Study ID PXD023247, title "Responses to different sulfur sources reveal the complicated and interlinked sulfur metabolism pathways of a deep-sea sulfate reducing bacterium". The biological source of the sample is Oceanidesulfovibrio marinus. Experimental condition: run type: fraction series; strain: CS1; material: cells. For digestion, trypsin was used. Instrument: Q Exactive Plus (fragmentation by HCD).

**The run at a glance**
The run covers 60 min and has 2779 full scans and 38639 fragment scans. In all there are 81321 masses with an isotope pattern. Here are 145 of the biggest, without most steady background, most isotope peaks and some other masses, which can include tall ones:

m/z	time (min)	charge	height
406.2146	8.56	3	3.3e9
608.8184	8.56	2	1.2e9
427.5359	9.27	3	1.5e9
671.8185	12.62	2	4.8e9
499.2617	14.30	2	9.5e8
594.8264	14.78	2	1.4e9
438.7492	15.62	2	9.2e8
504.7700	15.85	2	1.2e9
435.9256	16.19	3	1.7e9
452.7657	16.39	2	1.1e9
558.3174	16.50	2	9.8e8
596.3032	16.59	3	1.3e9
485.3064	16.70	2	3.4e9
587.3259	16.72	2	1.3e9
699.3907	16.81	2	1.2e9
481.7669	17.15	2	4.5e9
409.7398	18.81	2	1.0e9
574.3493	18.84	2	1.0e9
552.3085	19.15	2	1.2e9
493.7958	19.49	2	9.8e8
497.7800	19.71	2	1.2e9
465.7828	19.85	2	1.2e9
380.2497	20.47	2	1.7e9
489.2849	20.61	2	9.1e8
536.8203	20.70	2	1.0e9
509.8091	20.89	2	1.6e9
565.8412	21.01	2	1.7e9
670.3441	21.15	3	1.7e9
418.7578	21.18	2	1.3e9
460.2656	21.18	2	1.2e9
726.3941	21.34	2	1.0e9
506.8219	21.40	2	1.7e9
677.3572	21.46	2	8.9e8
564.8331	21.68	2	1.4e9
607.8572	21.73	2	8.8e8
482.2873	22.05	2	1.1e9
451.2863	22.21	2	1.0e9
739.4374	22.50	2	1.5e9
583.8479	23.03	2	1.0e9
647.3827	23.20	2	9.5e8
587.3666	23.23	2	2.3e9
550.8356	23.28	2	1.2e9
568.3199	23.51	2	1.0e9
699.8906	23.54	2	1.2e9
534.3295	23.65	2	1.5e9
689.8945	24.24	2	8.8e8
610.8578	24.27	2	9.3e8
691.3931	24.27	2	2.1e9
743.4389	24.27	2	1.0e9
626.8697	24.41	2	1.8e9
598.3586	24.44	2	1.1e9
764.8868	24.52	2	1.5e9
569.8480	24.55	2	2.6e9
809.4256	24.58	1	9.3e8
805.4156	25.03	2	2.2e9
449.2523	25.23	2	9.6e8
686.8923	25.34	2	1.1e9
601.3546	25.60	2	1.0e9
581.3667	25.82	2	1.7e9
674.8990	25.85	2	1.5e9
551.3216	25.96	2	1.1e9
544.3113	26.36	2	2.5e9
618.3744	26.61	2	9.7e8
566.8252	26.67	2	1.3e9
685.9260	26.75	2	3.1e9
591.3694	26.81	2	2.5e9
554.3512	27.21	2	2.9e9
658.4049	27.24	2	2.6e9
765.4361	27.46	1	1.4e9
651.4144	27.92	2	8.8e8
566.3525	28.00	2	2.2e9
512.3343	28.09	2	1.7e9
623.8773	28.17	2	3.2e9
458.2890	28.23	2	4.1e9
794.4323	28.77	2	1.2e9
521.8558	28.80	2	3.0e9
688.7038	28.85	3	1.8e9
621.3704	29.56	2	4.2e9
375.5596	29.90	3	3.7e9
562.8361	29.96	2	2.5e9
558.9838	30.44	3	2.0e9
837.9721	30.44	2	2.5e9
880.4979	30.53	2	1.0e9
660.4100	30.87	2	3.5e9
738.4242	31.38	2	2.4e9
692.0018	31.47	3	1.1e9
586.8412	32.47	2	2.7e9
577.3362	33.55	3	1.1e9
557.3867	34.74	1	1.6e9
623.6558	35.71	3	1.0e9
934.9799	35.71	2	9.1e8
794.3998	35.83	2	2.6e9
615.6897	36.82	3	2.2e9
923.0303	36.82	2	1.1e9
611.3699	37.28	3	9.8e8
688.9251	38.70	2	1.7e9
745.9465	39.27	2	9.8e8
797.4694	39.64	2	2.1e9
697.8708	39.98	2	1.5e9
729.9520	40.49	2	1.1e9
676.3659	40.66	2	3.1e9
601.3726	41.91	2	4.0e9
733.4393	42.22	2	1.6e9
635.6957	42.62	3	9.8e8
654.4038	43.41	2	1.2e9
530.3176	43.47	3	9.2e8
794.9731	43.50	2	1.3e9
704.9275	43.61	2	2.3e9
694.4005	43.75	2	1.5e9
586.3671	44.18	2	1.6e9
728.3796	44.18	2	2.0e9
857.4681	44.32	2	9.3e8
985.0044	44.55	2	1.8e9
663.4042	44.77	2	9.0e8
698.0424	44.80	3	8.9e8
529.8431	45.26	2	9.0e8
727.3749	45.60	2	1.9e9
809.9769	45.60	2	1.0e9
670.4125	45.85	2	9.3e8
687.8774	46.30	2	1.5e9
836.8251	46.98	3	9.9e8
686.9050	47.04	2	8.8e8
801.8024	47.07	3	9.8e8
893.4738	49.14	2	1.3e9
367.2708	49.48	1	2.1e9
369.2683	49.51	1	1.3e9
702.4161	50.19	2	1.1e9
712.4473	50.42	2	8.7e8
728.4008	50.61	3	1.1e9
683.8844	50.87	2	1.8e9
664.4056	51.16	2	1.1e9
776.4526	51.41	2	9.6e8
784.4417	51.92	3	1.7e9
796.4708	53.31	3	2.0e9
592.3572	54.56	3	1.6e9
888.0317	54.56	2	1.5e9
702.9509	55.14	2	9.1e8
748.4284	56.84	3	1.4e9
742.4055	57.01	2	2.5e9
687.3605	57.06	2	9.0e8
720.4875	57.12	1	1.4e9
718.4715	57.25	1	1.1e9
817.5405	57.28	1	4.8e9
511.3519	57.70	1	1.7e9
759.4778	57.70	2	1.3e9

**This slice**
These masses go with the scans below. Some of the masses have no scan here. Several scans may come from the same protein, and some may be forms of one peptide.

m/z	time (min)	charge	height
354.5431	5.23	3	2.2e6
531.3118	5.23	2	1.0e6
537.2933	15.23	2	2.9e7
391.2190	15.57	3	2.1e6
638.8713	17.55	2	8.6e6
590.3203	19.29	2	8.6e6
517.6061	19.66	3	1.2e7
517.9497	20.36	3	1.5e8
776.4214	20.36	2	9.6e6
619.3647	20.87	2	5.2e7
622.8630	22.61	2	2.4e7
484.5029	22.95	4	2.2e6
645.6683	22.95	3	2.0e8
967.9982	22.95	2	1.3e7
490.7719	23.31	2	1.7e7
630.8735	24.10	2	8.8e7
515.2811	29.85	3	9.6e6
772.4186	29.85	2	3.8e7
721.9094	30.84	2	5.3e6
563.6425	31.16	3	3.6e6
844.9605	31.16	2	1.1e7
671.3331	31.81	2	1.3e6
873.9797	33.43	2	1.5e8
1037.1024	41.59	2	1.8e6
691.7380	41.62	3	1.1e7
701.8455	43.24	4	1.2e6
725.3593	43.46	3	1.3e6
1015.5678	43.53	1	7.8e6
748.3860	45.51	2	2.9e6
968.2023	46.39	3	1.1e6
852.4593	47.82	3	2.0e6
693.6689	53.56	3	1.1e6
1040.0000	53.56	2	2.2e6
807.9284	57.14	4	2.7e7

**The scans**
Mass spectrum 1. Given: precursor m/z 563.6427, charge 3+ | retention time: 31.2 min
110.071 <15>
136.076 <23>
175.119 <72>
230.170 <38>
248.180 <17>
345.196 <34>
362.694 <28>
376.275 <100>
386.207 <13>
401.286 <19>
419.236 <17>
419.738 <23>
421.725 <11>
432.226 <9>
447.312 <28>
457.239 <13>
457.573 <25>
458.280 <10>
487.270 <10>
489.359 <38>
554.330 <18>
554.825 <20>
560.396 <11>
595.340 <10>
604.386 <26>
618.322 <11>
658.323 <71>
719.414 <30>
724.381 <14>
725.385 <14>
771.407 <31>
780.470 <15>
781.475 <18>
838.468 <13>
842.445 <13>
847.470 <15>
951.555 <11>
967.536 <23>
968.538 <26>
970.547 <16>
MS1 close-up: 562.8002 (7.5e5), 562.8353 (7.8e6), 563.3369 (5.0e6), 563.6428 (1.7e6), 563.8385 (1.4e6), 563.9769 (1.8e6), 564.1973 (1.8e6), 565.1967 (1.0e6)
Match: [TMT6plex]-DSPELAGADDLK[TMT6plex] (confidence 0.99)
Peak annotations:
m/z 376.275: y1
m/z 658.323: b4
m/z 489.359: y2
m/z 230.170: whole tag
m/z 345.196: b1
m/z 771.407: b5
m/z 719.414: y4
m/z 604.386: y3
m/z 847.470: y6
m/z 842.445: b6
m/z 432.226: b2
Likely co-fragmented peptide: [TMT6plex]-DLHELLR, 2+, precursor 562.83. Ions: y1 175.119, y3 401.286, b2 458.280, b3 595.340, b4 724.381, y6 780.470

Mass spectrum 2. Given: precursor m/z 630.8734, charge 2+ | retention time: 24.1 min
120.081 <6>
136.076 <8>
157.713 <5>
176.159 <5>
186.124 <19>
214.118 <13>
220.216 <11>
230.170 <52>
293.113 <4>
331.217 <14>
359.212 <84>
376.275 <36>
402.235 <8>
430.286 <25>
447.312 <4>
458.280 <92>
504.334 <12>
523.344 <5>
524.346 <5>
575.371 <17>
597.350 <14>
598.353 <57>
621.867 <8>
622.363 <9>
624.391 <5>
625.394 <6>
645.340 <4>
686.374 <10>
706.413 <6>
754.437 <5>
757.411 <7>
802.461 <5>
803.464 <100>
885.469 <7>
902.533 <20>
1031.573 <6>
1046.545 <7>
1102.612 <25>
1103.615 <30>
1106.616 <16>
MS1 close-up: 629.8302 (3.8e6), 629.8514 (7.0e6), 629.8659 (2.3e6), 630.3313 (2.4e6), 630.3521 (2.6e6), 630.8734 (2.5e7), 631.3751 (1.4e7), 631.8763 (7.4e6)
Match: [TMT6plex]-EVPMAQK[TMT6plex] (confidence 0.99)
Peak annotations:
m/z 803.464: y5
m/z 458.280: b2
m/z 359.212: b1
m/z 230.170: whole tag
m/z 376.275: y1
m/z 430.286: a2
m/z 902.533: y6
m/z 575.371: y3
m/z 331.217: a1
m/z 504.334: y2
m/z 686.374: b4
m/z 622.363: precursor-NH3^2+
m/z 402.235: y5^2+
m/z 621.867: precursor-H2O^2+
m/z 885.469: b6
m/z 757.411: b5
m/z 706.413: y4

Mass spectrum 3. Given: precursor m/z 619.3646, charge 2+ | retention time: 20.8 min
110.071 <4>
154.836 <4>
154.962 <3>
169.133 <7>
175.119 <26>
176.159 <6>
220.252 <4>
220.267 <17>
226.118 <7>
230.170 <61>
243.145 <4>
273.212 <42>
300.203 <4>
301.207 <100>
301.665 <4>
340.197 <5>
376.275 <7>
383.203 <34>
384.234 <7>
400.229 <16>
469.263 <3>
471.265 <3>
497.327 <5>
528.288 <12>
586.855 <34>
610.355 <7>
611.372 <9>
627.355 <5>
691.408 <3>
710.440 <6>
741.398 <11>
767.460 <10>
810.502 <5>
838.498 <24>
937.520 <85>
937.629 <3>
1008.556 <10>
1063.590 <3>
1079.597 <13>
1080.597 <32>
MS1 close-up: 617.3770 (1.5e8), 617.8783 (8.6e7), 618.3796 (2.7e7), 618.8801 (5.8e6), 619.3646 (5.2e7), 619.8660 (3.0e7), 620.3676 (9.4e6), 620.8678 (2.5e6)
Match: [TMT6plex]-APVNVGAPGAR (confidence 0.99)
Peak annotations:
m/z 301.207: b1
m/z 937.520: y10
m/z 230.170: whole tag
m/z 273.212: a1
m/z 383.203: y4-NH3
m/z 175.119: y1
m/z 838.498: b7
m/z 400.229: y4
m/z 528.288: y6
m/z 741.398: y8
m/z 767.460: b6
m/z 611.372: b4
m/z 610.355: precursor-H2O^2+
m/z 226.118: int GAP
m/z 710.440: b5
m/z 627.355: y7
m/z 810.502: a7
m/z 497.327: b3
m/z 469.263: y10^2+
m/z 471.265: y5

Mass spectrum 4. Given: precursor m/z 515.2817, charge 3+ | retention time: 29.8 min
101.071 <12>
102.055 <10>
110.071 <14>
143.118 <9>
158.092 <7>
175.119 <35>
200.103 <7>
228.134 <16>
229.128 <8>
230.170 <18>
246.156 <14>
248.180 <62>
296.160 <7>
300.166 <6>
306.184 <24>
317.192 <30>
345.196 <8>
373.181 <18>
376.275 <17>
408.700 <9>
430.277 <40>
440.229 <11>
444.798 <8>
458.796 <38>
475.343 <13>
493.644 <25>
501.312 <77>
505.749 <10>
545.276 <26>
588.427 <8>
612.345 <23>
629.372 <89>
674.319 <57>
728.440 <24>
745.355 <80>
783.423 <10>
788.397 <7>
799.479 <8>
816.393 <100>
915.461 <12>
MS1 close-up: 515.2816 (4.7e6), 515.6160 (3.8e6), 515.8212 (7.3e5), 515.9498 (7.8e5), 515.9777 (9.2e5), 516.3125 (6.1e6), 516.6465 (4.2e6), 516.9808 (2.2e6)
Match: [TMT6plex]-EADEAAVQALAAR (confidence 0.99)
Peak annotations:
m/z 816.393: b6
m/z 629.372: y6
m/z 745.355: b5
m/z 501.312: y5
m/z 674.319: b4
m/z 430.277: y4
m/z 175.119: y1
m/z 317.192: y3
m/z 545.276: b3
m/z 728.440: y7
m/z 612.345: y6-NH3
m/z 230.170: whole tag
m/z 228.134: int VQ
m/z 246.156: y2
m/z 101.071: immonium Q
m/z 915.461: b7
m/z 102.055: immonium E
m/z 229.128: y2-NH3
m/z 799.479: y8
m/z 200.103: int QA
m/z 788.397: a6
m/z 158.092: y1-NH3
m/z 300.166: y3-NH3

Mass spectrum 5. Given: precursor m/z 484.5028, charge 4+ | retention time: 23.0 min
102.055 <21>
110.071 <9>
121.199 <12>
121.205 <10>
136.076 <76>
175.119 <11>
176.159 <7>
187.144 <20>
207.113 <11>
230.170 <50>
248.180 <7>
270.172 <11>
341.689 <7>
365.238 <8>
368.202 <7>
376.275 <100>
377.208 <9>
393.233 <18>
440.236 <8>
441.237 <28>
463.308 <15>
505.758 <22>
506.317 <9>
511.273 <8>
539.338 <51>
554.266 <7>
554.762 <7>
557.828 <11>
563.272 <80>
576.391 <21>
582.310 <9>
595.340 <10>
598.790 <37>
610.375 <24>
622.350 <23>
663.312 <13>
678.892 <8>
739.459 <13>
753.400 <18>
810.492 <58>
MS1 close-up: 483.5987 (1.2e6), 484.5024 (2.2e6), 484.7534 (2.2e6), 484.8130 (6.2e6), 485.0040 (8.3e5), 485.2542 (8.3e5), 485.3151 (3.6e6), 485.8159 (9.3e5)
Match: [TMT6plex]-DLHSAQEDAEAYK[TMT6plex] (confidence 0.99)
Peak annotations:
m/z 376.275: y1
m/z 563.272: b8^2+
m/z 136.076: immonium Y
m/z 539.338: y2
m/z 230.170: whole tag
m/z 598.790: b9^2+
m/z 441.237: b6^2+
m/z 610.375: y3
m/z 505.758: b7^2+
m/z 102.055: immonium E
m/z 753.400: b5
m/z 663.312: b10^2+
m/z 270.172: y2^2+
m/z 595.340: b3
m/z 110.071: immonium H
m/z 377.208: b5^2+
m/z 554.762: b8-NH3^2+
m/z 368.202: b5-H2O^2+
m/z 554.266: b8-H2O^2+
m/z 341.689: b4^2+

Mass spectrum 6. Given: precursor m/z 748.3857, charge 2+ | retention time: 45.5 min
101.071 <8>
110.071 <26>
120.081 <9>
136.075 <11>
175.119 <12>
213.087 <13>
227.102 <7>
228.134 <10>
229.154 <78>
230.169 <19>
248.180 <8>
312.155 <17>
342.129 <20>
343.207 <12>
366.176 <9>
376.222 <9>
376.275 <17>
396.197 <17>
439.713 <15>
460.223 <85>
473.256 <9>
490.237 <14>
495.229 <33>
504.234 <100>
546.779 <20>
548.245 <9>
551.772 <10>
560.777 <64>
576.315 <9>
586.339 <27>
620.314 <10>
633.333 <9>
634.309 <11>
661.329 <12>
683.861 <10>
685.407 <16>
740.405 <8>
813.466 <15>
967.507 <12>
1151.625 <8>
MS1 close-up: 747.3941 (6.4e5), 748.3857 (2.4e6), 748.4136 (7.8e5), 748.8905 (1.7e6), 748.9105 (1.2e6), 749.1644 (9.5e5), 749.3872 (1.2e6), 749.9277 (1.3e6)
Match: [TMT6plex]-DDPPHSELFPL (confidence 0.98)
Peak annotations:
m/z 504.234: b7^2+
m/z 460.223: b2
m/z 229.154: y2
m/z 560.777: b8^2+
m/z 495.229: b7-H2O^2+
m/z 110.071: immonium H
m/z 230.169: whole tag
m/z 396.197: b5^2+
m/z 439.713: b6^2+
m/z 213.087: int DP
m/z 661.329: int PPHSEL
m/z 634.309: b9^2+
m/z 551.772: b8-H2O^2+
m/z 120.081: immonium F
m/z 548.245: int PPHSE
m/z 376.222: y3

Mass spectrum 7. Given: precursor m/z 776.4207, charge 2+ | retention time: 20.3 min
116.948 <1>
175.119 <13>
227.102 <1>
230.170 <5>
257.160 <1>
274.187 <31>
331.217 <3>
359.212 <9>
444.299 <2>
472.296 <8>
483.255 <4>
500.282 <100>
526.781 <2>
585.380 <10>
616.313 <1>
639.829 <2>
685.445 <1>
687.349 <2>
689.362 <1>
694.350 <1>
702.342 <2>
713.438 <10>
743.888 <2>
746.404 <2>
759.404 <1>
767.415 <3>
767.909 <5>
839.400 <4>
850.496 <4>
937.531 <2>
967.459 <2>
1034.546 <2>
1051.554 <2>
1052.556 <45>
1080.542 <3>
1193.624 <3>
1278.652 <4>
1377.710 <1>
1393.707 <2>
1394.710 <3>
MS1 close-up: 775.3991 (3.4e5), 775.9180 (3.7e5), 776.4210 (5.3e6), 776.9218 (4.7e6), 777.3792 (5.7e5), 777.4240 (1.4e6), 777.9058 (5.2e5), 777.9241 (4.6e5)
Match: [TMT6plex]-ELLQHSDPEVR (confidence 0.99)
Peak annotations:
m/z 500.282: y4
m/z 1052.556: b7
m/z 274.187: y2
m/z 175.119: y1
m/z 713.438: b4
m/z 585.380: b3
m/z 359.212: b1
m/z 472.296: b2
m/z 767.909: precursor-NH3^2+
m/z 230.170: whole tag
m/z 483.255: y4-NH3
m/z 850.496: b5
m/z 839.400: y7
m/z 1278.652: b9
m/z 1080.542: y9
m/z 767.415: precursor-H2O^2+
m/z 1193.624: y10
m/z 331.217: a1
m/z 937.531: b6
m/z 526.781: b7^2+
m/z 967.459: y8
m/z 1034.546: b7-H2O
m/z 702.342: y6
m/z 639.829: b9^2+
m/z 444.299: a2
m/z 257.160: y2-NH3
m/z 685.445: a4
m/z 1377.710: b10
m/z 227.102: int PE
m/z 689.362: b10^2+

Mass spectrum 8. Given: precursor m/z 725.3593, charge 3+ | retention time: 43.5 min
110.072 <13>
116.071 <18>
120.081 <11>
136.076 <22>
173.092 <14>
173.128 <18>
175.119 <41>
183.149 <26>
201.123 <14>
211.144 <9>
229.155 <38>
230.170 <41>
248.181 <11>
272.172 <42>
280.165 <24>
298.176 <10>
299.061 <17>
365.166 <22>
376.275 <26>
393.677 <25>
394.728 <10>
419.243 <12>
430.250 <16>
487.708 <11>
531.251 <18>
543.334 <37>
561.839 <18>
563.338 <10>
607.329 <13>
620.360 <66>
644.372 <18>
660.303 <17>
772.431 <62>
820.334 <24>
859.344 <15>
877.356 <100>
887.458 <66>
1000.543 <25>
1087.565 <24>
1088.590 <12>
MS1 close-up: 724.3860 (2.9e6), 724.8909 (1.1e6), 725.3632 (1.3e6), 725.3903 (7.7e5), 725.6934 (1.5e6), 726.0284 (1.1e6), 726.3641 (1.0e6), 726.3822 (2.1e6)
Match: [TMT6plex]-EGDEC[Carbamidomethyl]GPLSLDGAINLER (confidence 0.99)
Peak annotations:
m/z 877.356: b6
m/z 887.458: y8
m/z 772.431: y7
m/z 175.119: y1
m/z 230.170: whole tag
m/z 1000.543: y9
m/z 280.165: int PLS-H2O
m/z 1087.565: y10
m/z 820.334: b5
m/z 644.372: y5
m/z 660.303: b4
m/z 859.344: b6-H2O
m/z 298.176: int PLS

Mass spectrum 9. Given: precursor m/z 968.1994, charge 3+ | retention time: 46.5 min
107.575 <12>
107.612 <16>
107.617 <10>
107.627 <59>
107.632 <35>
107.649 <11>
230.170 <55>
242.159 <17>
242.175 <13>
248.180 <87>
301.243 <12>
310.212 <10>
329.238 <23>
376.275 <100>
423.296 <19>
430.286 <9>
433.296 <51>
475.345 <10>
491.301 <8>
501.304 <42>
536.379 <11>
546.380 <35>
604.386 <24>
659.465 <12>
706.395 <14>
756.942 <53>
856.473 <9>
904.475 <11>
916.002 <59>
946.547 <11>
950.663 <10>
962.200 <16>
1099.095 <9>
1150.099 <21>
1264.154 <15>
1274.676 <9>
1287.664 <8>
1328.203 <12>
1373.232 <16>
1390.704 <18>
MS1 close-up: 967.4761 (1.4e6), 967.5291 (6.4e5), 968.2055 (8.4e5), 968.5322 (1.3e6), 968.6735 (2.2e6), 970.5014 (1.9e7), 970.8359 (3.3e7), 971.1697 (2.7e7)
Match: [TMT6plex]-LDAK[TMT6plex]DPM[Oxidation]PEAVDAIN[Deamidated]MQLVK[TMT6plex] (confidence 0.20); or [TMT6plex]-LDAK[TMT6plex]DPM[Oxidation]PEAVDAINMQ[Deamidated]LVK[TMT6plex] (confidence 0.10); or [TMT6plex]-LDAK[TMT6plex]DPMPEAVDAINM[Oxidation]QLVK[TMT6plex] with an M+1 precursor (confidence 0.05); or none of these (confidence 0.65)
Peak annotations (first sequence):
m/z 376.275: y1
m/z 230.170: whole tag
m/z 501.304: b5^2+
m/z 962.200: precursor-H2O^3+
m/z 1264.154: b19^2+
m/z 475.345: y2
m/z 430.286: a2

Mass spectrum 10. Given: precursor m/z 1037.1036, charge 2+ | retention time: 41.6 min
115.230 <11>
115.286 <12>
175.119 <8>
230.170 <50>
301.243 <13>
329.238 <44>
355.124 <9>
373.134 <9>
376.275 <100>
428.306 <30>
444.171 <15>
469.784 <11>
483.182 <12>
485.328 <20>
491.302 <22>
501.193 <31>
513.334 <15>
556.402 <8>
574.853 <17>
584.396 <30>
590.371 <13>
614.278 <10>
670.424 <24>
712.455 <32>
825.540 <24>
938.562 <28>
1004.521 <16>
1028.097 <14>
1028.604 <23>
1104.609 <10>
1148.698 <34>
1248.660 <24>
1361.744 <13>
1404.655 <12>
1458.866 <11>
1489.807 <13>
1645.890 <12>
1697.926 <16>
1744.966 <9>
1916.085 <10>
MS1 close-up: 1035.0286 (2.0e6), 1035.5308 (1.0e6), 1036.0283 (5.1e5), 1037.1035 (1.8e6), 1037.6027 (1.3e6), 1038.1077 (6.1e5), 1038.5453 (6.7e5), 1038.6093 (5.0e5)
Match: [TMT6plex]-VVGVQLGSGSEQLVDK[TMT6plex] (confidence 0.99)
Peak annotations:
m/z 376.275: y1
m/z 230.170: whole tag
m/z 329.238: b1
m/z 712.455: b5
m/z 584.396: b4
m/z 428.306: b2
m/z 1248.660: y10
m/z 825.540: b6
m/z 1028.604: precursor-H2O^2+ isotope
m/z 491.302: y2
m/z 485.328: b3
m/z 1697.926: b15
m/z 1028.097: precursor-H2O^2+
m/z 1361.744: y11
m/z 1489.807: y12
m/z 301.243: a1
m/z 590.371: y3
m/z 1645.890: y14
m/z 1104.609: y8
m/z 1744.966: y15
m/z 556.402: a4

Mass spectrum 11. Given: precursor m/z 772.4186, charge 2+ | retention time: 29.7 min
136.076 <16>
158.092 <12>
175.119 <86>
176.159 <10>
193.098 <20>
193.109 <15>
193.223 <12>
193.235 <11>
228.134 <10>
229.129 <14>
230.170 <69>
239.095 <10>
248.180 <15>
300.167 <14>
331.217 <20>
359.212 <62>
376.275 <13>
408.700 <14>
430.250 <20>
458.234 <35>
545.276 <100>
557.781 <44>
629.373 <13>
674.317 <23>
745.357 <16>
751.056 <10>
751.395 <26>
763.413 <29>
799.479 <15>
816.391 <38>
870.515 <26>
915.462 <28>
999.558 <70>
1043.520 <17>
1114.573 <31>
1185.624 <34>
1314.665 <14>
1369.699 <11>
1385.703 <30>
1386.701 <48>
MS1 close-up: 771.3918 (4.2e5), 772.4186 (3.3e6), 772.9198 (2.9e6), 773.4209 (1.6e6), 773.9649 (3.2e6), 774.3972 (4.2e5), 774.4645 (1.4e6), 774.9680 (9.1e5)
The same neutral mass as scan 4, at another charge and at about the same time. The peaks in common include scan 4's b3, b4, b5, b6, b7, y1, y6 and y8.
Match: [TMT6plex]-EADEAAVQALAAR (confidence 0.99)
Peak annotations:
m/z 545.276: b3
m/z 175.119: y1
m/z 999.558: y10
m/z 230.170: whole tag
m/z 359.212: b1
m/z 816.391: b6
m/z 1185.624: y12
m/z 763.413: precursor-H2O^2+
m/z 915.462: b7
m/z 870.515: y9
m/z 674.317: b4
m/z 430.250: b2
m/z 331.217: a1
m/z 1043.520: b8
m/z 745.357: b5
m/z 799.479: y8
m/z 300.167: y3-NH3
m/z 229.129: y2-NH3
m/z 629.373: y6
m/z 158.092: y1-NH3
m/z 228.134: int VQ

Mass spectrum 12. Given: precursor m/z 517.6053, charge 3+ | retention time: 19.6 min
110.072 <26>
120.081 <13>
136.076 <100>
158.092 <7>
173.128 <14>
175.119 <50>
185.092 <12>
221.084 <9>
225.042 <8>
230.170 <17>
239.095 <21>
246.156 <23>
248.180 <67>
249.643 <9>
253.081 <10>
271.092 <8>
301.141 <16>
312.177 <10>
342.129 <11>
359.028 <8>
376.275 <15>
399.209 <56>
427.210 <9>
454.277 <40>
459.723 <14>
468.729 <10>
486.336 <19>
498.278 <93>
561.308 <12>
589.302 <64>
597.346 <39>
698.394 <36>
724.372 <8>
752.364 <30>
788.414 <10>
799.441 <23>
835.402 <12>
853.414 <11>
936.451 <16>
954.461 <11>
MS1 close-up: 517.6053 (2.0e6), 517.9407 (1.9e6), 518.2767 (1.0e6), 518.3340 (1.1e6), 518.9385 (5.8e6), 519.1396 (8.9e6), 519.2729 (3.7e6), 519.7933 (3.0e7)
Match: unidentified

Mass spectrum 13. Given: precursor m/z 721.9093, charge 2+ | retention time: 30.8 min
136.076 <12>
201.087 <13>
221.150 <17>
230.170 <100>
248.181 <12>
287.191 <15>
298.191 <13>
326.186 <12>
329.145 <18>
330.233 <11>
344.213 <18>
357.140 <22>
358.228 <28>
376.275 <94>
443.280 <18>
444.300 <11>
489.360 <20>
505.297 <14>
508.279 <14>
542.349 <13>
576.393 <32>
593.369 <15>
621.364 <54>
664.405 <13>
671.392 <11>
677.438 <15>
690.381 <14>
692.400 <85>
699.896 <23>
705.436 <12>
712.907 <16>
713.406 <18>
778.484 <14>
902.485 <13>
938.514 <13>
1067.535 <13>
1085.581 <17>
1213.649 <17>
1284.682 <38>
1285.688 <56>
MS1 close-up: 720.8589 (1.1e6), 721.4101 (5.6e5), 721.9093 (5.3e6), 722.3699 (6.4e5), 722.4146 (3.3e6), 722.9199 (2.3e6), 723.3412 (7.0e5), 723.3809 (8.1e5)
Match: [TMT6plex]-GAFC[Carbamidomethyl]TTSLK[TMT6plex] (confidence 0.99)
Peak annotations:
m/z 230.170: whole tag
m/z 376.275: y1
m/z 576.393: y3
m/z 358.228: b2
m/z 489.360: y2
m/z 713.406: precursor-H2O^2+ isotope
m/z 1085.581: y7
m/z 712.907: precursor-H2O^2+
m/z 287.191: b1
m/z 677.438: y4
m/z 778.484: y5
m/z 505.297: b3
m/z 938.514: y6
m/z 1067.535: b8
m/z 330.233: a2

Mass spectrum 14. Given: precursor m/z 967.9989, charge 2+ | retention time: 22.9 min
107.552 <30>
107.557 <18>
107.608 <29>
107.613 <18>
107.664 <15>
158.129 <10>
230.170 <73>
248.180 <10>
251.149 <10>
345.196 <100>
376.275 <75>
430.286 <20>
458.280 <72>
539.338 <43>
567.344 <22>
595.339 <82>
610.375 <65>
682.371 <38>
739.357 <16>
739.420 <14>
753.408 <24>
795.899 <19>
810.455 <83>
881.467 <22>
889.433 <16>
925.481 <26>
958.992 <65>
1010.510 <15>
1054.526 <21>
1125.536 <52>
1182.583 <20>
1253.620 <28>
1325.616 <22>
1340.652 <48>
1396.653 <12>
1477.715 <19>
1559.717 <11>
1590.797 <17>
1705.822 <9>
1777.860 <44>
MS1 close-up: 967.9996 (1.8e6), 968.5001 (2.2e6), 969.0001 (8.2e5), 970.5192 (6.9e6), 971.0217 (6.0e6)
The same neutral mass as scan 5, in a different charge state and at about the same time. Recurring here: that scan's b3, b5, y1, y2 and y3.
Match: [TMT6plex]-DLHSAQEDAEAYK[TMT6plex] (confidence 0.99)
Peak annotations:
m/z 345.196: b1
m/z 810.455: y5
m/z 595.339: b3
m/z 376.275: y1
m/z 230.170: whole tag
m/z 458.280: b2
m/z 958.992: precursor-H2O^2+
m/z 610.375: y3
m/z 1125.536: b8
m/z 1340.652: y10
m/z 539.338: y2
m/z 682.371: b4
m/z 1253.620: y9
m/z 925.481: y6
m/z 753.408: b5
m/z 881.467: b6
m/z 567.344: a3
m/z 1325.616: b10
m/z 1054.526: y7
m/z 430.286: a2
m/z 1182.583: y8
m/z 795.899: y12^2+
m/z 1477.715: y11
m/z 1590.797: y12
m/z 739.357: y11^2+
m/z 1010.510: b7
m/z 739.420: y4
m/z 1396.653: b11
m/z 1559.717: b12
m/z 251.149: int LH

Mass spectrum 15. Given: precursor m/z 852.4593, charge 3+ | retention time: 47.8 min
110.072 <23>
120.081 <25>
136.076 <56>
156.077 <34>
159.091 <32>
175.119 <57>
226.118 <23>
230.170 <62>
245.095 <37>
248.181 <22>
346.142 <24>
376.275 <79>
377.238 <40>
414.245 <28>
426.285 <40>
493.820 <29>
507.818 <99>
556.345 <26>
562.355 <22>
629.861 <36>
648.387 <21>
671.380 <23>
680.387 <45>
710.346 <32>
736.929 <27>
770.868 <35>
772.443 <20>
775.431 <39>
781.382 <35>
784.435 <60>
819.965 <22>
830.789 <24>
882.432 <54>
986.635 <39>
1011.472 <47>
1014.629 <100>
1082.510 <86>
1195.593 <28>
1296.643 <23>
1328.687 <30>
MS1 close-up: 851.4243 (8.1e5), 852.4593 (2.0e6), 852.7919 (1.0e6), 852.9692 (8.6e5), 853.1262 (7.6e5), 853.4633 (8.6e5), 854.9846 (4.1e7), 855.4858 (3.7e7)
Match: [TMT6plex]-RPLAALYPM[Oxidation]TLAETASTFAER with an M+1 precursor (confidence 0.99)
Peak annotations:
m/z 1014.629: b7
m/z 507.818: b7^2+
m/z 1082.510: y10
m/z 230.170: whole tag
m/z 175.119: y1
m/z 136.076: immonium Y
m/z 882.432: y8
m/z 1011.472: y9
m/z 680.387: b10^2+
m/z 426.285: b6^2+
m/z 986.635: a7
m/z 245.095: int PM[Oxidation]
m/z 629.861: b9^2+
m/z 770.868: y14^2+
m/z 781.382: y7
m/z 710.346: y6
m/z 1195.593: y11
m/z 736.929: b11^2+
m/z 556.345: b8^2+
m/z 120.081: immonium F
m/z 346.142: int PM[Oxidation]T
m/z 830.789: precursor-CH4SO^3+
m/z 1296.643: y12
m/z 671.380: b10-H2O^2+
m/z 772.443: b12^2+

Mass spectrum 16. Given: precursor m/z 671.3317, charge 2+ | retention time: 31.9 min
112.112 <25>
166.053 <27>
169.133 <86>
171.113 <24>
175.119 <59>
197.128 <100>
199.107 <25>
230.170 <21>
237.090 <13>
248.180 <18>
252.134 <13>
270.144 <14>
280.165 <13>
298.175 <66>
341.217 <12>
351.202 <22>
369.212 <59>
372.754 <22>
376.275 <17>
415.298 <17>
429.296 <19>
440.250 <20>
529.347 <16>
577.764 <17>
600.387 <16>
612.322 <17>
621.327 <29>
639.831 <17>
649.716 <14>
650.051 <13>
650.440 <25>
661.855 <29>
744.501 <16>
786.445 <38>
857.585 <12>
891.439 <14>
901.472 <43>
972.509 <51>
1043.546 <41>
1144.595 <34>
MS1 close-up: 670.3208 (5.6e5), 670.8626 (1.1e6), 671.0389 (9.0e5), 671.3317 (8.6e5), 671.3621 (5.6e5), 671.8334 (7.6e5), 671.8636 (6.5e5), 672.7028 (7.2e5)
Match: [TMT6plex]-AFQEADITAM[Oxidation] (confidence 0.35); or none of these (confidence 0.65)
Peak annotations:
m/z 166.053: y1
m/z 230.170: whole tag
m/z 891.439: b6
m/z 237.090: y2

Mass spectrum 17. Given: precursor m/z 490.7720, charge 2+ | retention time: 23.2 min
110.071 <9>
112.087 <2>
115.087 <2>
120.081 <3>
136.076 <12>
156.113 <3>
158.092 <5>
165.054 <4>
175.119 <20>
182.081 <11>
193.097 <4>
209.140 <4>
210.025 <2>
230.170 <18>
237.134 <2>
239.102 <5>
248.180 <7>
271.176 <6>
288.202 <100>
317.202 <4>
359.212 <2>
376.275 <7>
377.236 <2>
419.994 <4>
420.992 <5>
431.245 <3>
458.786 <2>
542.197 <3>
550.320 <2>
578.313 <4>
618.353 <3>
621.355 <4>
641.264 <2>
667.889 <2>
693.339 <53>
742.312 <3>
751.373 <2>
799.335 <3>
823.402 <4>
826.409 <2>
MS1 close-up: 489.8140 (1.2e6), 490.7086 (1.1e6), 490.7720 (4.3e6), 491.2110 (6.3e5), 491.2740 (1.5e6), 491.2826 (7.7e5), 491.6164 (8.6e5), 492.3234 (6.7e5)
Match: [TMT6plex]-SGGFDLR (confidence 0.95)
Peak annotations:
m/z 288.202: y2
m/z 693.339: b5
m/z 175.119: y1
m/z 230.170: whole tag
m/z 271.176: y2-NH3
m/z 158.092: y1-NH3
m/z 578.313: b4
m/z 317.202: b1
m/z 120.081: immonium F
m/z 431.245: b3
m/z 112.087: immonium R-NH3
m/z 550.320: a4

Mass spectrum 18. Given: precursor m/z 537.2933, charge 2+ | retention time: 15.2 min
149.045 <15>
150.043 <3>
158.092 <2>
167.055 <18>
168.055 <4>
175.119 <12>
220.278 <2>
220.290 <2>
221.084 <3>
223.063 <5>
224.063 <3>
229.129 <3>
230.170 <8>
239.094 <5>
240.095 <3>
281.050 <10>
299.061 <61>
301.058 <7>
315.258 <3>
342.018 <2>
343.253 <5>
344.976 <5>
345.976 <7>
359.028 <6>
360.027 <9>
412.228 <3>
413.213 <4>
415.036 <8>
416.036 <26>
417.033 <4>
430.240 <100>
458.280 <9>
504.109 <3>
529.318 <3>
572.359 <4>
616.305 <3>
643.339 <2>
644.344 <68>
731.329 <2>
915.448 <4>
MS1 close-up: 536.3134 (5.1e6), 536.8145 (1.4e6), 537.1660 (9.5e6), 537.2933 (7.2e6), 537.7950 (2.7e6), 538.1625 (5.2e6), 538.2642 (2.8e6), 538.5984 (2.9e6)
Match: [TMT6plex]-IDADPSAR (confidence 0.98)
Peak annotations:
m/z 430.240: y4
m/z 644.344: b4
m/z 175.119: y1
m/z 458.280: b2
m/z 230.170: whole tag
m/z 343.253: b1
m/z 413.213: y4-NH3
m/z 412.228: y4-H2O
m/z 616.305: y6
m/z 315.258: a1
m/z 229.129: y2-NH3
m/z 529.318: b3
m/z 158.092: y1-NH3
m/z 731.329: y7

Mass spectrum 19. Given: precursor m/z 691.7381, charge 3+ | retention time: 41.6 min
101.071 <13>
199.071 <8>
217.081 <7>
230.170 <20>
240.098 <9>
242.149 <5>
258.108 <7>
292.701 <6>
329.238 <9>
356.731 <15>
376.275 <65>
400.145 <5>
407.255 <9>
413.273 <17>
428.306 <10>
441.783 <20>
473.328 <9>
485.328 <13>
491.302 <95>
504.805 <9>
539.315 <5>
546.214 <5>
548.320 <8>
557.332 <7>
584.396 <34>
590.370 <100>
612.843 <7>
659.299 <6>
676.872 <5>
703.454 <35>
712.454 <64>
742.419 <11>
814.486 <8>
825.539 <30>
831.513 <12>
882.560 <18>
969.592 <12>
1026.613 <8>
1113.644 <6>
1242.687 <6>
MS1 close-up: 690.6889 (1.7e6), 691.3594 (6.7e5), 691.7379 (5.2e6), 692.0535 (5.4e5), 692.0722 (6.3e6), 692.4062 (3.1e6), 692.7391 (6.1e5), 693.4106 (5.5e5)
The same neutral mass as scan 10, in a different charge state and at about the same time. The peaks in common include that scan's b2, b3, b4, b5, b6, y1, y2 and y3.
Match: [TMT6plex]-VVGVQLGSGSEQLVDK[TMT6plex] (confidence 0.99)
Peak annotations:
m/z 590.370: y3
m/z 491.302: y2
m/z 376.275: y1
m/z 712.454: b5
m/z 703.454: y4
m/z 584.396: b4
m/z 825.539: b6
m/z 230.170: whole tag
m/z 882.560: b7
m/z 485.328: b3
m/z 101.071: immonium Q
m/z 969.592: b8
m/z 831.513: y5
m/z 428.306: b2
m/z 240.098: int EQ-H2O
m/z 329.238: b1
m/z 407.255: y5-H2O^2+
m/z 1026.613: b9
m/z 199.071: int SE-H2O
m/z 814.486: y5-NH3
m/z 217.081: int SE
m/z 258.108: int EQ
m/z 1242.687: b11
m/z 1113.644: b10
m/z 242.149: int QL

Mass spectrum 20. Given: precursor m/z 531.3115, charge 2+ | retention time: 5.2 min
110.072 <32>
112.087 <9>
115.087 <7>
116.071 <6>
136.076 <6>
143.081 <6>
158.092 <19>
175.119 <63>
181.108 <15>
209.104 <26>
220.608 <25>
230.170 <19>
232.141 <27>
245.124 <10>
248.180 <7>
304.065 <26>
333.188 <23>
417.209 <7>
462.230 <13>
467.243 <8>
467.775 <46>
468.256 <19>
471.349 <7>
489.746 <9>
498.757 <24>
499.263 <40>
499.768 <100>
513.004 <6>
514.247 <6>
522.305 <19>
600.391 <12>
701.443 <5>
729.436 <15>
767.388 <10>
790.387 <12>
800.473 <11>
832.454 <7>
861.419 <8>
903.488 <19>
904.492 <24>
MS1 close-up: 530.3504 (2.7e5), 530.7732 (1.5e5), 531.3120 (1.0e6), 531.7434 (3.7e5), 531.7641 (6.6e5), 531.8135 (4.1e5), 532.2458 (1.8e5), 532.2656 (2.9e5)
Match: LK[TMT6plex]EEASR (confidence 0.98)
Peak annotations:
m/z 175.119: y1
m/z 333.188: y3
m/z 158.092: y1-NH3
m/z 230.170: whole tag
m/z 522.305: precursor-H2O^2+
m/z 729.436: b4
m/z 462.230: y4
m/z 600.391: b3
m/z 800.473: b5
m/z 245.124: y2-NH3
m/z 112.087: immonium R-NH3
m/z 471.349: b2
m/z 701.443: a4

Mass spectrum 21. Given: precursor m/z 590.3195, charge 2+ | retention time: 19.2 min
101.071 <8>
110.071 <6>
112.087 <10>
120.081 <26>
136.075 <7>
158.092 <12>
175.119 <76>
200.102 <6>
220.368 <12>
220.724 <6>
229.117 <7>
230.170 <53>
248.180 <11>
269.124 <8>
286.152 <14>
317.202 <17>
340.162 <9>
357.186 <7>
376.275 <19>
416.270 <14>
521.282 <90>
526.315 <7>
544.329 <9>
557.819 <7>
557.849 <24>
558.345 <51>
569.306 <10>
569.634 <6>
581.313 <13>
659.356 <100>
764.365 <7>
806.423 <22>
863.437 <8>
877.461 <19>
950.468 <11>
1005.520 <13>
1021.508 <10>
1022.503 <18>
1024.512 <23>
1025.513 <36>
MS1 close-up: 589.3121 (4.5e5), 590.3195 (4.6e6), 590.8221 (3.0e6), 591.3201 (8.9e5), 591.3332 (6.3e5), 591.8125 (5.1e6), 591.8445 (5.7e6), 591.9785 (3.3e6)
Match: [TMT6plex]-SVQDFAQR (confidence 0.99)
Peak annotations:
m/z 659.356: b4
m/z 521.282: y4
m/z 175.119: y1
m/z 230.170: whole tag
m/z 120.081: immonium F
m/z 806.423: b5
m/z 877.461: b6
m/z 317.202: b1
m/z 286.152: y2-NH3
m/z 416.270: b2
m/z 1005.520: b7
m/z 581.313: precursor-H2O^2+
m/z 158.092: y1-NH3
m/z 112.087: immonium R-NH3
m/z 544.329: b3
m/z 101.071: immonium Q
m/z 863.437: y7
m/z 764.365: y6
m/z 357.186: y3-NH3
m/z 526.315: b3-H2O
m/z 200.102: int AQ

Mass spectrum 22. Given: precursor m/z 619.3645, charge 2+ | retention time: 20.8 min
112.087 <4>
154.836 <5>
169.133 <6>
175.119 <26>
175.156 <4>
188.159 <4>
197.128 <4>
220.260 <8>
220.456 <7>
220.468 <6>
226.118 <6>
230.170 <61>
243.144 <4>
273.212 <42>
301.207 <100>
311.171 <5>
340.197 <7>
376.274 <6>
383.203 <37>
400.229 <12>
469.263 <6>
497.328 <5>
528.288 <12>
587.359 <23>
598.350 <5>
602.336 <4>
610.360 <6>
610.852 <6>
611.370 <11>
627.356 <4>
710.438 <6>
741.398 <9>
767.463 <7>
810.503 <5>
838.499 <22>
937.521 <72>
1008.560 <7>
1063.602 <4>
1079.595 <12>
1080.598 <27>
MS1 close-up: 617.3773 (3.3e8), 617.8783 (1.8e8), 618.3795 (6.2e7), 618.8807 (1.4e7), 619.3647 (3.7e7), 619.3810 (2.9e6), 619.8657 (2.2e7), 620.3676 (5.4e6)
Same precursor as scan 3 and at about the same time. Shared peaks include that scan's b7, y1, y4, y6, y7, y8, y10 and y10^2+.
Match: [TMT6plex]-APVNVGAPGAR (confidence 0.99)
Peak annotations:
m/z 301.207: b1
m/z 937.521: y10
m/z 230.170: whole tag
m/z 273.212: a1
m/z 383.203: y4-NH3
m/z 175.119: y1
m/z 838.499: b7
m/z 528.288: y6
m/z 400.229: y4
m/z 611.370: b4
m/z 741.398: y8
m/z 767.463: b6
m/z 610.852: precursor-NH3^2+
m/z 226.118: int GAP
m/z 469.263: y10^2+
m/z 169.133: int PV-CO
m/z 710.438: b5
m/z 610.360: precursor-H2O^2+
m/z 810.503: a7
m/z 497.328: b3
m/z 311.171: int PVN
m/z 197.128: int PV
m/z 627.356: y7
m/z 1063.602: b10
m/z 112.087: immonium R-NH3

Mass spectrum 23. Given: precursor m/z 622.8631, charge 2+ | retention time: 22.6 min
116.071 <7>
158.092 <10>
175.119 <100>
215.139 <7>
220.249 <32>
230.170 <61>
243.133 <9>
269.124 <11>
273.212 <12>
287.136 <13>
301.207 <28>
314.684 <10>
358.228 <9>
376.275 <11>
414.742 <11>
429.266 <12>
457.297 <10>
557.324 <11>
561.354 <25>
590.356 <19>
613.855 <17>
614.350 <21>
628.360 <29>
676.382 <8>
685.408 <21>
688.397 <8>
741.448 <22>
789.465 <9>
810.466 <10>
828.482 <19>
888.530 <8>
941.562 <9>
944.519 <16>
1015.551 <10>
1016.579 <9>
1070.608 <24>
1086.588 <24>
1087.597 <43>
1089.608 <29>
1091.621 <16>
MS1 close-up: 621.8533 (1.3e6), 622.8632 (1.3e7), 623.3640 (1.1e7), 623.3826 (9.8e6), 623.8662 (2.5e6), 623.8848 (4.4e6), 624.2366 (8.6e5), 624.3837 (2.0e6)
Match: [TMT6plex]-AQQALSLER (confidence 0.99)
Peak annotations:
m/z 175.119: y1
m/z 230.170: whole tag
m/z 628.360: b4
m/z 301.207: b1
m/z 1070.608: b8
m/z 741.448: b5
m/z 614.350: precursor-NH3^2+
m/z 828.482: b6
m/z 613.855: precursor-H2O^2+
m/z 944.519: y8
m/z 287.136: y2-NH3
m/z 273.212: a1
m/z 429.266: b2
m/z 557.324: b3
m/z 810.466: b6-H2O
m/z 158.092: y1-NH3
m/z 243.133: int LE
m/z 941.562: b7
m/z 688.397: y6
m/z 215.139: int LE-CO
Likely co-fragmented peptide: [TMT6plex]-GAVLDNAK[TMT6plex], 2+, precursor 623.38. Ions: b2 358.228, y1 376.275, b3 457.297, y3 561.354, y4 676.382, b5 685.408, y5 789.465, y6 888.530

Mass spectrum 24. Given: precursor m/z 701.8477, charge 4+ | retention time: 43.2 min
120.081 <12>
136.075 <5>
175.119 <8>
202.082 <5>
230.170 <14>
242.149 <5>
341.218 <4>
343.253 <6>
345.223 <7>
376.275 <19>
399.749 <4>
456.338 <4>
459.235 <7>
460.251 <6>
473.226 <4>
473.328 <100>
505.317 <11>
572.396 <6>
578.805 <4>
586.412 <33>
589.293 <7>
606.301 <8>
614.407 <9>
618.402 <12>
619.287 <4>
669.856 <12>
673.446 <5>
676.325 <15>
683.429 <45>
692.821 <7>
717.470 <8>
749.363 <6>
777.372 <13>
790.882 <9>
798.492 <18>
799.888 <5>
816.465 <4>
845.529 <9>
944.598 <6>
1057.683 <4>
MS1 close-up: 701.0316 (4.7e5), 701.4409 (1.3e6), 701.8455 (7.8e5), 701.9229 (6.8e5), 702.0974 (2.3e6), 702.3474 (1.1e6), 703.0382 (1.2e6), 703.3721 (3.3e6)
Match: [TMT6plex]-GGFTDTYEHFLTLTGSATSEDAVR (confidence 0.90)
Peak annotations:
m/z 676.325: y6
m/z 230.170: whole tag
m/z 777.372: y7
m/z 120.081: immonium F
m/z 790.882: b12-H2O^2+
m/z 175.119: y1
m/z 589.293: y5
m/z 692.821: b10^2+
m/z 345.223: y3
m/z 460.251: y4
m/z 749.363: b11^2+
m/z 799.888: b12^2+
m/z 136.075: immonium Y
m/z 619.287: b9^2+

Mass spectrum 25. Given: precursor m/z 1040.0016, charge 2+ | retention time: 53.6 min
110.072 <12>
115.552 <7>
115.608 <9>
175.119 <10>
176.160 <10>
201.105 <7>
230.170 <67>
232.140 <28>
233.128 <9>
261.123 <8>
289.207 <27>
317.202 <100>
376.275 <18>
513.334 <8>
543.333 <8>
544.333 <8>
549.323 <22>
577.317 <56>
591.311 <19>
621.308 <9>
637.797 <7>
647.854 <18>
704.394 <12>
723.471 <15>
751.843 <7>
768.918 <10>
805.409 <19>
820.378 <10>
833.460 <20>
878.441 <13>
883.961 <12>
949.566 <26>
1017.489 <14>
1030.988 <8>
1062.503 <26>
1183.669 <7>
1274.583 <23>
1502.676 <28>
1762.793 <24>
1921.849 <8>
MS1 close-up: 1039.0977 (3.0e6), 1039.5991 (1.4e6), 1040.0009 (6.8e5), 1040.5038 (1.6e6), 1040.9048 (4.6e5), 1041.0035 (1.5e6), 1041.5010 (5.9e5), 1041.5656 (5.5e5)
Match: [TMT6plex]-SPYPMPDIEC[Carbamidomethyl]LWEGR (confidence 0.99)
Peak annotations:
m/z 317.202: b1
m/z 230.170: whole tag
m/z 577.317: b3
m/z 1502.676: y12
m/z 232.140: y2
m/z 289.207: a1
m/z 1062.503: y8
m/z 1762.793: y14
m/z 1274.583: y10
m/z 549.323: a3
m/z 805.409: b5
m/z 1017.489: b7
m/z 820.378: y6
m/z 175.119: y1
m/z 233.128: int PY-CO
m/z 1030.988: precursor-H2O^2+
m/z 261.123: int PY
m/z 751.843: y12^2+
m/z 637.797: y10^2+

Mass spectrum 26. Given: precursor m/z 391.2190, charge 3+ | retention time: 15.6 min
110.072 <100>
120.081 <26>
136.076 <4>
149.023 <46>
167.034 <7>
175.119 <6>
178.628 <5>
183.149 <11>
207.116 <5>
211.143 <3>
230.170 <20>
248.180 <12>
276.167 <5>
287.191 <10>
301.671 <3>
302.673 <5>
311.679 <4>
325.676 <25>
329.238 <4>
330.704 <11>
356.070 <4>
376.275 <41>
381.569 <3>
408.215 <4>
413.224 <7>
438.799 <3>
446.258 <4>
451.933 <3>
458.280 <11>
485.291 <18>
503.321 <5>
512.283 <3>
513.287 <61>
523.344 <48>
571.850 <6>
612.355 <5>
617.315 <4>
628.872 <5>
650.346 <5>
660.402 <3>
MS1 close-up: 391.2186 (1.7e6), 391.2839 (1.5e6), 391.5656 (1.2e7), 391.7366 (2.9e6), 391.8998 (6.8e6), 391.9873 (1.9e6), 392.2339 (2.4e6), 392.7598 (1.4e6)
Match: [TMT6plex]-VEPGFHTR (confidence 0.99)
Peak annotations:
m/z 110.072: immonium H
m/z 120.081: immonium F
m/z 230.170: whole tag
m/z 458.280: b2
m/z 413.224: y3
m/z 175.119: y1
m/z 612.355: b4
m/z 276.167: y2
m/z 207.116: y3^2+
m/z 329.238: b1
m/z 617.315: y5

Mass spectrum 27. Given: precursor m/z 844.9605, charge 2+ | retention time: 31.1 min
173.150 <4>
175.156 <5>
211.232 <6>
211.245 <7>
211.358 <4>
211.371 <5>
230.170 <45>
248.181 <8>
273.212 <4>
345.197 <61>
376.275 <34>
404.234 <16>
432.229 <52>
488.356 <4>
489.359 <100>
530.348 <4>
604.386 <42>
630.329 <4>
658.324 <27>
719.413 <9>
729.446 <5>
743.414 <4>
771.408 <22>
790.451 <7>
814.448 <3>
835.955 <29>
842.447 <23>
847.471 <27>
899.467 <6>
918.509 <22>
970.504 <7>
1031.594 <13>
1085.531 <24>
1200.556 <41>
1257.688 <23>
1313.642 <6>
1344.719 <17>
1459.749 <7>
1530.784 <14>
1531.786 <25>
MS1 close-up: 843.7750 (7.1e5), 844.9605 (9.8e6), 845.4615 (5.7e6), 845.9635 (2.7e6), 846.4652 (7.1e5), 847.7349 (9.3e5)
Same neutral mass as scan 1, at another charge and at about the same time. Shared peaks include that scan's b4, b5, b6, y1, y2, y3, y4 and y6.
Match: [TMT6plex]-DSPELAGADDLK[TMT6plex] (confidence 0.99)
Peak annotations:
m/z 489.359: y2
m/z 345.197: b1
m/z 432.229: b2
m/z 230.170: whole tag
m/z 604.386: y3
m/z 1200.556: b10
m/z 376.275: y1
m/z 835.955: precursor-H2O^2+
m/z 847.471: y6
m/z 658.324: b4
m/z 1085.531: b9
m/z 1257.688: y10
m/z 842.447: b6
m/z 918.509: y7
m/z 771.408: b5
m/z 1344.719: y11
m/z 404.234: a2
m/z 1031.594: y8
m/z 719.413: y4
m/z 970.504: b8
m/z 790.451: y5
m/z 1313.642: b11
m/z 899.467: b7
m/z 743.414: a5
m/z 630.329: a4
m/z 814.448: a6

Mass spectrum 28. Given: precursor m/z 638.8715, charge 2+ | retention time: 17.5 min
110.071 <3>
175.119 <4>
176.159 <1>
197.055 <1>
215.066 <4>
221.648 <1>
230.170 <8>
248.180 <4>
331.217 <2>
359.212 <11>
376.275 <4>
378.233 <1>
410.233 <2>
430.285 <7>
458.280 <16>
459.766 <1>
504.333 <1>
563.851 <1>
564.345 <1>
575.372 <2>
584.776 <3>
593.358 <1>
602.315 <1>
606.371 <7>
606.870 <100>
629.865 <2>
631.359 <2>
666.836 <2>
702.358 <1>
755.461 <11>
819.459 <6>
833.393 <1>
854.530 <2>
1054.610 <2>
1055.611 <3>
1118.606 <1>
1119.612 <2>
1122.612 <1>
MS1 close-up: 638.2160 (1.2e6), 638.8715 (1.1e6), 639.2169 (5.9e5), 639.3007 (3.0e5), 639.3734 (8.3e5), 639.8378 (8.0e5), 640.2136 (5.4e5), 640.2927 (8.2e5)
Compared with scan 2, this peptide measures about 16.00 Da heavier. Recurring here: that scan's b1, b2, y1, y2 and y3. Shifted by that mass, divided by the ion's charge: that scan's y5 to 819.459, y5^2+ to 410.233.
Match: [TMT6plex]-EVPM[Oxidation]AQK[TMT6plex] (confidence 0.99)
Peak annotations:
m/z 606.870: precursor-CH4SO^2+
m/z 458.280: b2
m/z 359.212: b1
m/z 755.461: y5-CH4SO
m/z 230.170: whole tag
m/z 430.285: a2
m/z 819.459: y5
m/z 376.275: y1
m/z 331.217: a1
m/z 854.530: y6-CH4SO
m/z 410.233: y5^2+
m/z 575.372: y3
m/z 629.865: precursor-H2O^2+
m/z 504.333: y2
m/z 459.766: y6^2+
m/z 378.233: y5-CH4SO^2+

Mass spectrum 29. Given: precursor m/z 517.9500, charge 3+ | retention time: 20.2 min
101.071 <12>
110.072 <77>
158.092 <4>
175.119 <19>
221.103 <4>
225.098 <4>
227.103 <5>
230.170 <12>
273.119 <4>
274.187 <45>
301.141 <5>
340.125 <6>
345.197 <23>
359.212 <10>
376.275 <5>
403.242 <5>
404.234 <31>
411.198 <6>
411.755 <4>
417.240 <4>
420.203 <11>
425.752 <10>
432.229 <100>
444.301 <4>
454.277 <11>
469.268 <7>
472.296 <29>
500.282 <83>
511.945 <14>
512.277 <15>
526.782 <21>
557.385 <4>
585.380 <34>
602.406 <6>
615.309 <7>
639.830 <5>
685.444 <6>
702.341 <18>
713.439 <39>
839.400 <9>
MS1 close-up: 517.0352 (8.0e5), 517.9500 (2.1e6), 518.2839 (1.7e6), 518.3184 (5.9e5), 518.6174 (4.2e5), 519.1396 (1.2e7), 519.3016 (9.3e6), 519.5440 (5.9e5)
The same neutral mass as scan 7, at another charge and at about the same time. Recurring here: scan 7's b4, b7^2+, b9^2+, y1, y2, y4, y6 and y7.
Match: [TMT6plex]-ELLQHSDPEVR (confidence 0.99)
Peak annotations:
m/z 500.282: y4
m/z 110.072: immonium H
m/z 274.187: y2
m/z 713.439: b4
m/z 585.380: b3
m/z 472.296: b2
m/z 526.782: b7^2+
m/z 175.119: y1
m/z 702.341: y6
m/z 512.277: precursor-NH3^3+
m/z 511.945: precursor-H2O^3+
m/z 230.170: whole tag
m/z 101.071: immonium Q
m/z 420.203: y7^2+
m/z 359.212: b1
m/z 425.752: b5^2+
m/z 839.400: y7
m/z 615.309: y5
m/z 469.268: b6^2+
m/z 411.198: y7-H2O^2+
m/z 340.125: int HSD
m/z 685.444: a4
m/z 639.830: b9^2+
m/z 227.103: int PE
m/z 158.092: y1-NH3
m/z 417.240: b5-NH3^2+
m/z 444.301: a2
m/z 225.098: int HS
m/z 557.385: a3

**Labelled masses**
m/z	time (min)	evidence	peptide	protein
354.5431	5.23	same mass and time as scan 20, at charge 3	LK[TMT6plex]EEASR	Oligoendopeptidase F (A0ABX6ND75)
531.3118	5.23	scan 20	LK[TMT6plex]EEASR	Oligoendopeptidase F (A0ABX6ND75)
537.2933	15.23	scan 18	[TMT6plex]-IDADPSAR	ilvB
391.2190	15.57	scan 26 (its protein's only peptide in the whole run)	[TMT6plex]-VEPGFHTR	Uncharacterized protein (A0A6P1ZHE3) (rests on one peptide)
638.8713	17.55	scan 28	[TMT6plex]-EVPM[Oxidation]AQK[TMT6plex]	Oligoendopeptidase F (A0ABX6ND75)
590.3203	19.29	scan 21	[TMT6plex]-SVQDFAQR	UDP-glucuronosyltransferase (A0A6P1ZA51)
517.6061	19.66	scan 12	no label	-
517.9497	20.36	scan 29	[TMT6plex]-ELLQHSDPEVR	Oligoendopeptidase F (A0ABX6ND75)
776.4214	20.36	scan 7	[TMT6plex]-ELLQHSDPEVR	Oligoendopeptidase F (A0ABX6ND75)
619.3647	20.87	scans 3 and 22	[TMT6plex]-APVNVGAPGAR	Glycosyltransferase (A0ABX6NJA4)
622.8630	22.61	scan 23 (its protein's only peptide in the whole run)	[TMT6plex]-AQQALSLER	PAS domain S-box protein (A0ABX6NFA0) (rests on one peptide)
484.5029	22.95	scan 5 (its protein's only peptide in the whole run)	[TMT6plex]-DLHSAQEDAEAYK[TMT6plex]	Uncharacterized protein (A0ABX6NJM2) (rests on one peptide)
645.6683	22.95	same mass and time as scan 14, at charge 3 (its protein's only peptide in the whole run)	[TMT6plex]-DLHSAQEDAEAYK[TMT6plex]	Uncharacterized protein (A0ABX6NJM2) (rests on one peptide)
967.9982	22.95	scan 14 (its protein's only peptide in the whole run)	[TMT6plex]-DLHSAQEDAEAYK[TMT6plex]	Uncharacterized protein (A0ABX6NJM2) (rests on one peptide)
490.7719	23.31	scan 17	[TMT6plex]-SGGFDLR	Glycosyltransferase (A0ABX6NJA4)
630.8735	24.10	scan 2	[TMT6plex]-EVPMAQK[TMT6plex]	Oligoendopeptidase F (A0ABX6ND75)
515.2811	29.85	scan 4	[TMT6plex]-EADEAAVQALAAR	Oligoendopeptidase F (A0ABX6ND75)
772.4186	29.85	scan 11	[TMT6plex]-EADEAAVQALAAR	Oligoendopeptidase F (A0ABX6ND75)
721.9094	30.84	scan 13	[TMT6plex]-GAFC[Carbamidomethyl]TTSLK[TMT6plex]	Oligoendopeptidase F (A0ABX6ND75)
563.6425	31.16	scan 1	[TMT6plex]-DSPELAGADDLK[TMT6plex]	Amino acid ABC transporter substrate-binding protein (A0ABX6NAW2)
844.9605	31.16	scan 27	[TMT6plex]-DSPELAGADDLK[TMT6plex]	Amino acid ABC transporter substrate-binding protein (A0ABX6NAW2)
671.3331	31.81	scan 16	[TMT6plex]-AFQEADITAM[Oxidation] (only a guess)	ilvB, if the peptide is right
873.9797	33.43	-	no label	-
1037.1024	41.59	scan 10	[TMT6plex]-VVGVQLGSGSEQLVDK[TMT6plex]	Amino acid ABC transporter substrate-binding protein (A0ABX6NAW2)
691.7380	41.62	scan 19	[TMT6plex]-VVGVQLGSGSEQLVDK[TMT6plex]	Amino acid ABC transporter substrate-binding protein (A0ABX6NAW2)
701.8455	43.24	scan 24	[TMT6plex]-GGFTDTYEHFLTLTGSATSEDAVR	Oligoendopeptidase F (A0ABX6ND75)
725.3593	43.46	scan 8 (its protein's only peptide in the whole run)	[TMT6plex]-EGDEC[Carbamidomethyl]GPLSLDGAINLER	rapZ (rests on one peptide)
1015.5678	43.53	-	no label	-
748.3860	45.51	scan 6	[TMT6plex]-DDPPHSELFPL	M23 family metallopeptidase (A0A6P1ZF90)
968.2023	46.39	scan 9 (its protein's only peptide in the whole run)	[TMT6plex]-LDAK[TMT6plex]DPM[Oxidation]PEAVDAIN[Deamidated]MQLVK[TMT6plex] (only a guess)	Uncharacterized protein (A0ABX6NJM2), if the peptide is right (rests on one peptide)
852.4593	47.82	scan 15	[TMT6plex]-RPLAALYPM[Oxidation]TLAETASTFAER with an M+1 precursor	Oligoendopeptidase F (A0ABX6ND75)
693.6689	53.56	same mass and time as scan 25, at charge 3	[TMT6plex]-SPYPMPDIEC[Carbamidomethyl]LWEGR	M23 family metallopeptidase (A0A6P1ZF90)
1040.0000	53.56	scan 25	[TMT6plex]-SPYPMPDIEC[Carbamidomethyl]LWEGR	M23 family metallopeptidase (A0A6P1ZF90)
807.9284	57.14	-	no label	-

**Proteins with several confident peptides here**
- Scans 1, 10, 19 and 27: 2 peptides of Amino acid ABC transporter substrate-binding protein (E8L03_01745, A0ABX6NAW2). These scans cover residues 133-144 and 147-162 of its 259 residues.
- Scans 2, 4, 7, 11, 13, 15, 20, 24, 28 and 29: 7 peptides of Oligoendopeptidase F (E8L03_06265, A0ABX6ND75). These scans cover residues 114-126, 139-145, 190-196, 198-208, 355-363, 400-420 and 542-565 of its 599 residues.
- Scans 3, 17 and 22: 2 peptides of Glycosyltransferase (E8L03_14715, A0ABX6NJA4). These scans cover residues 303-313 and 438-444 of its 541 residues.
- Scans 6 and 25: 2 peptides of M23 family metallopeptidase (DQK91_11900, A0A6P1ZF90). These scans cover residues 56-70 and 101-111 of its 321 residues.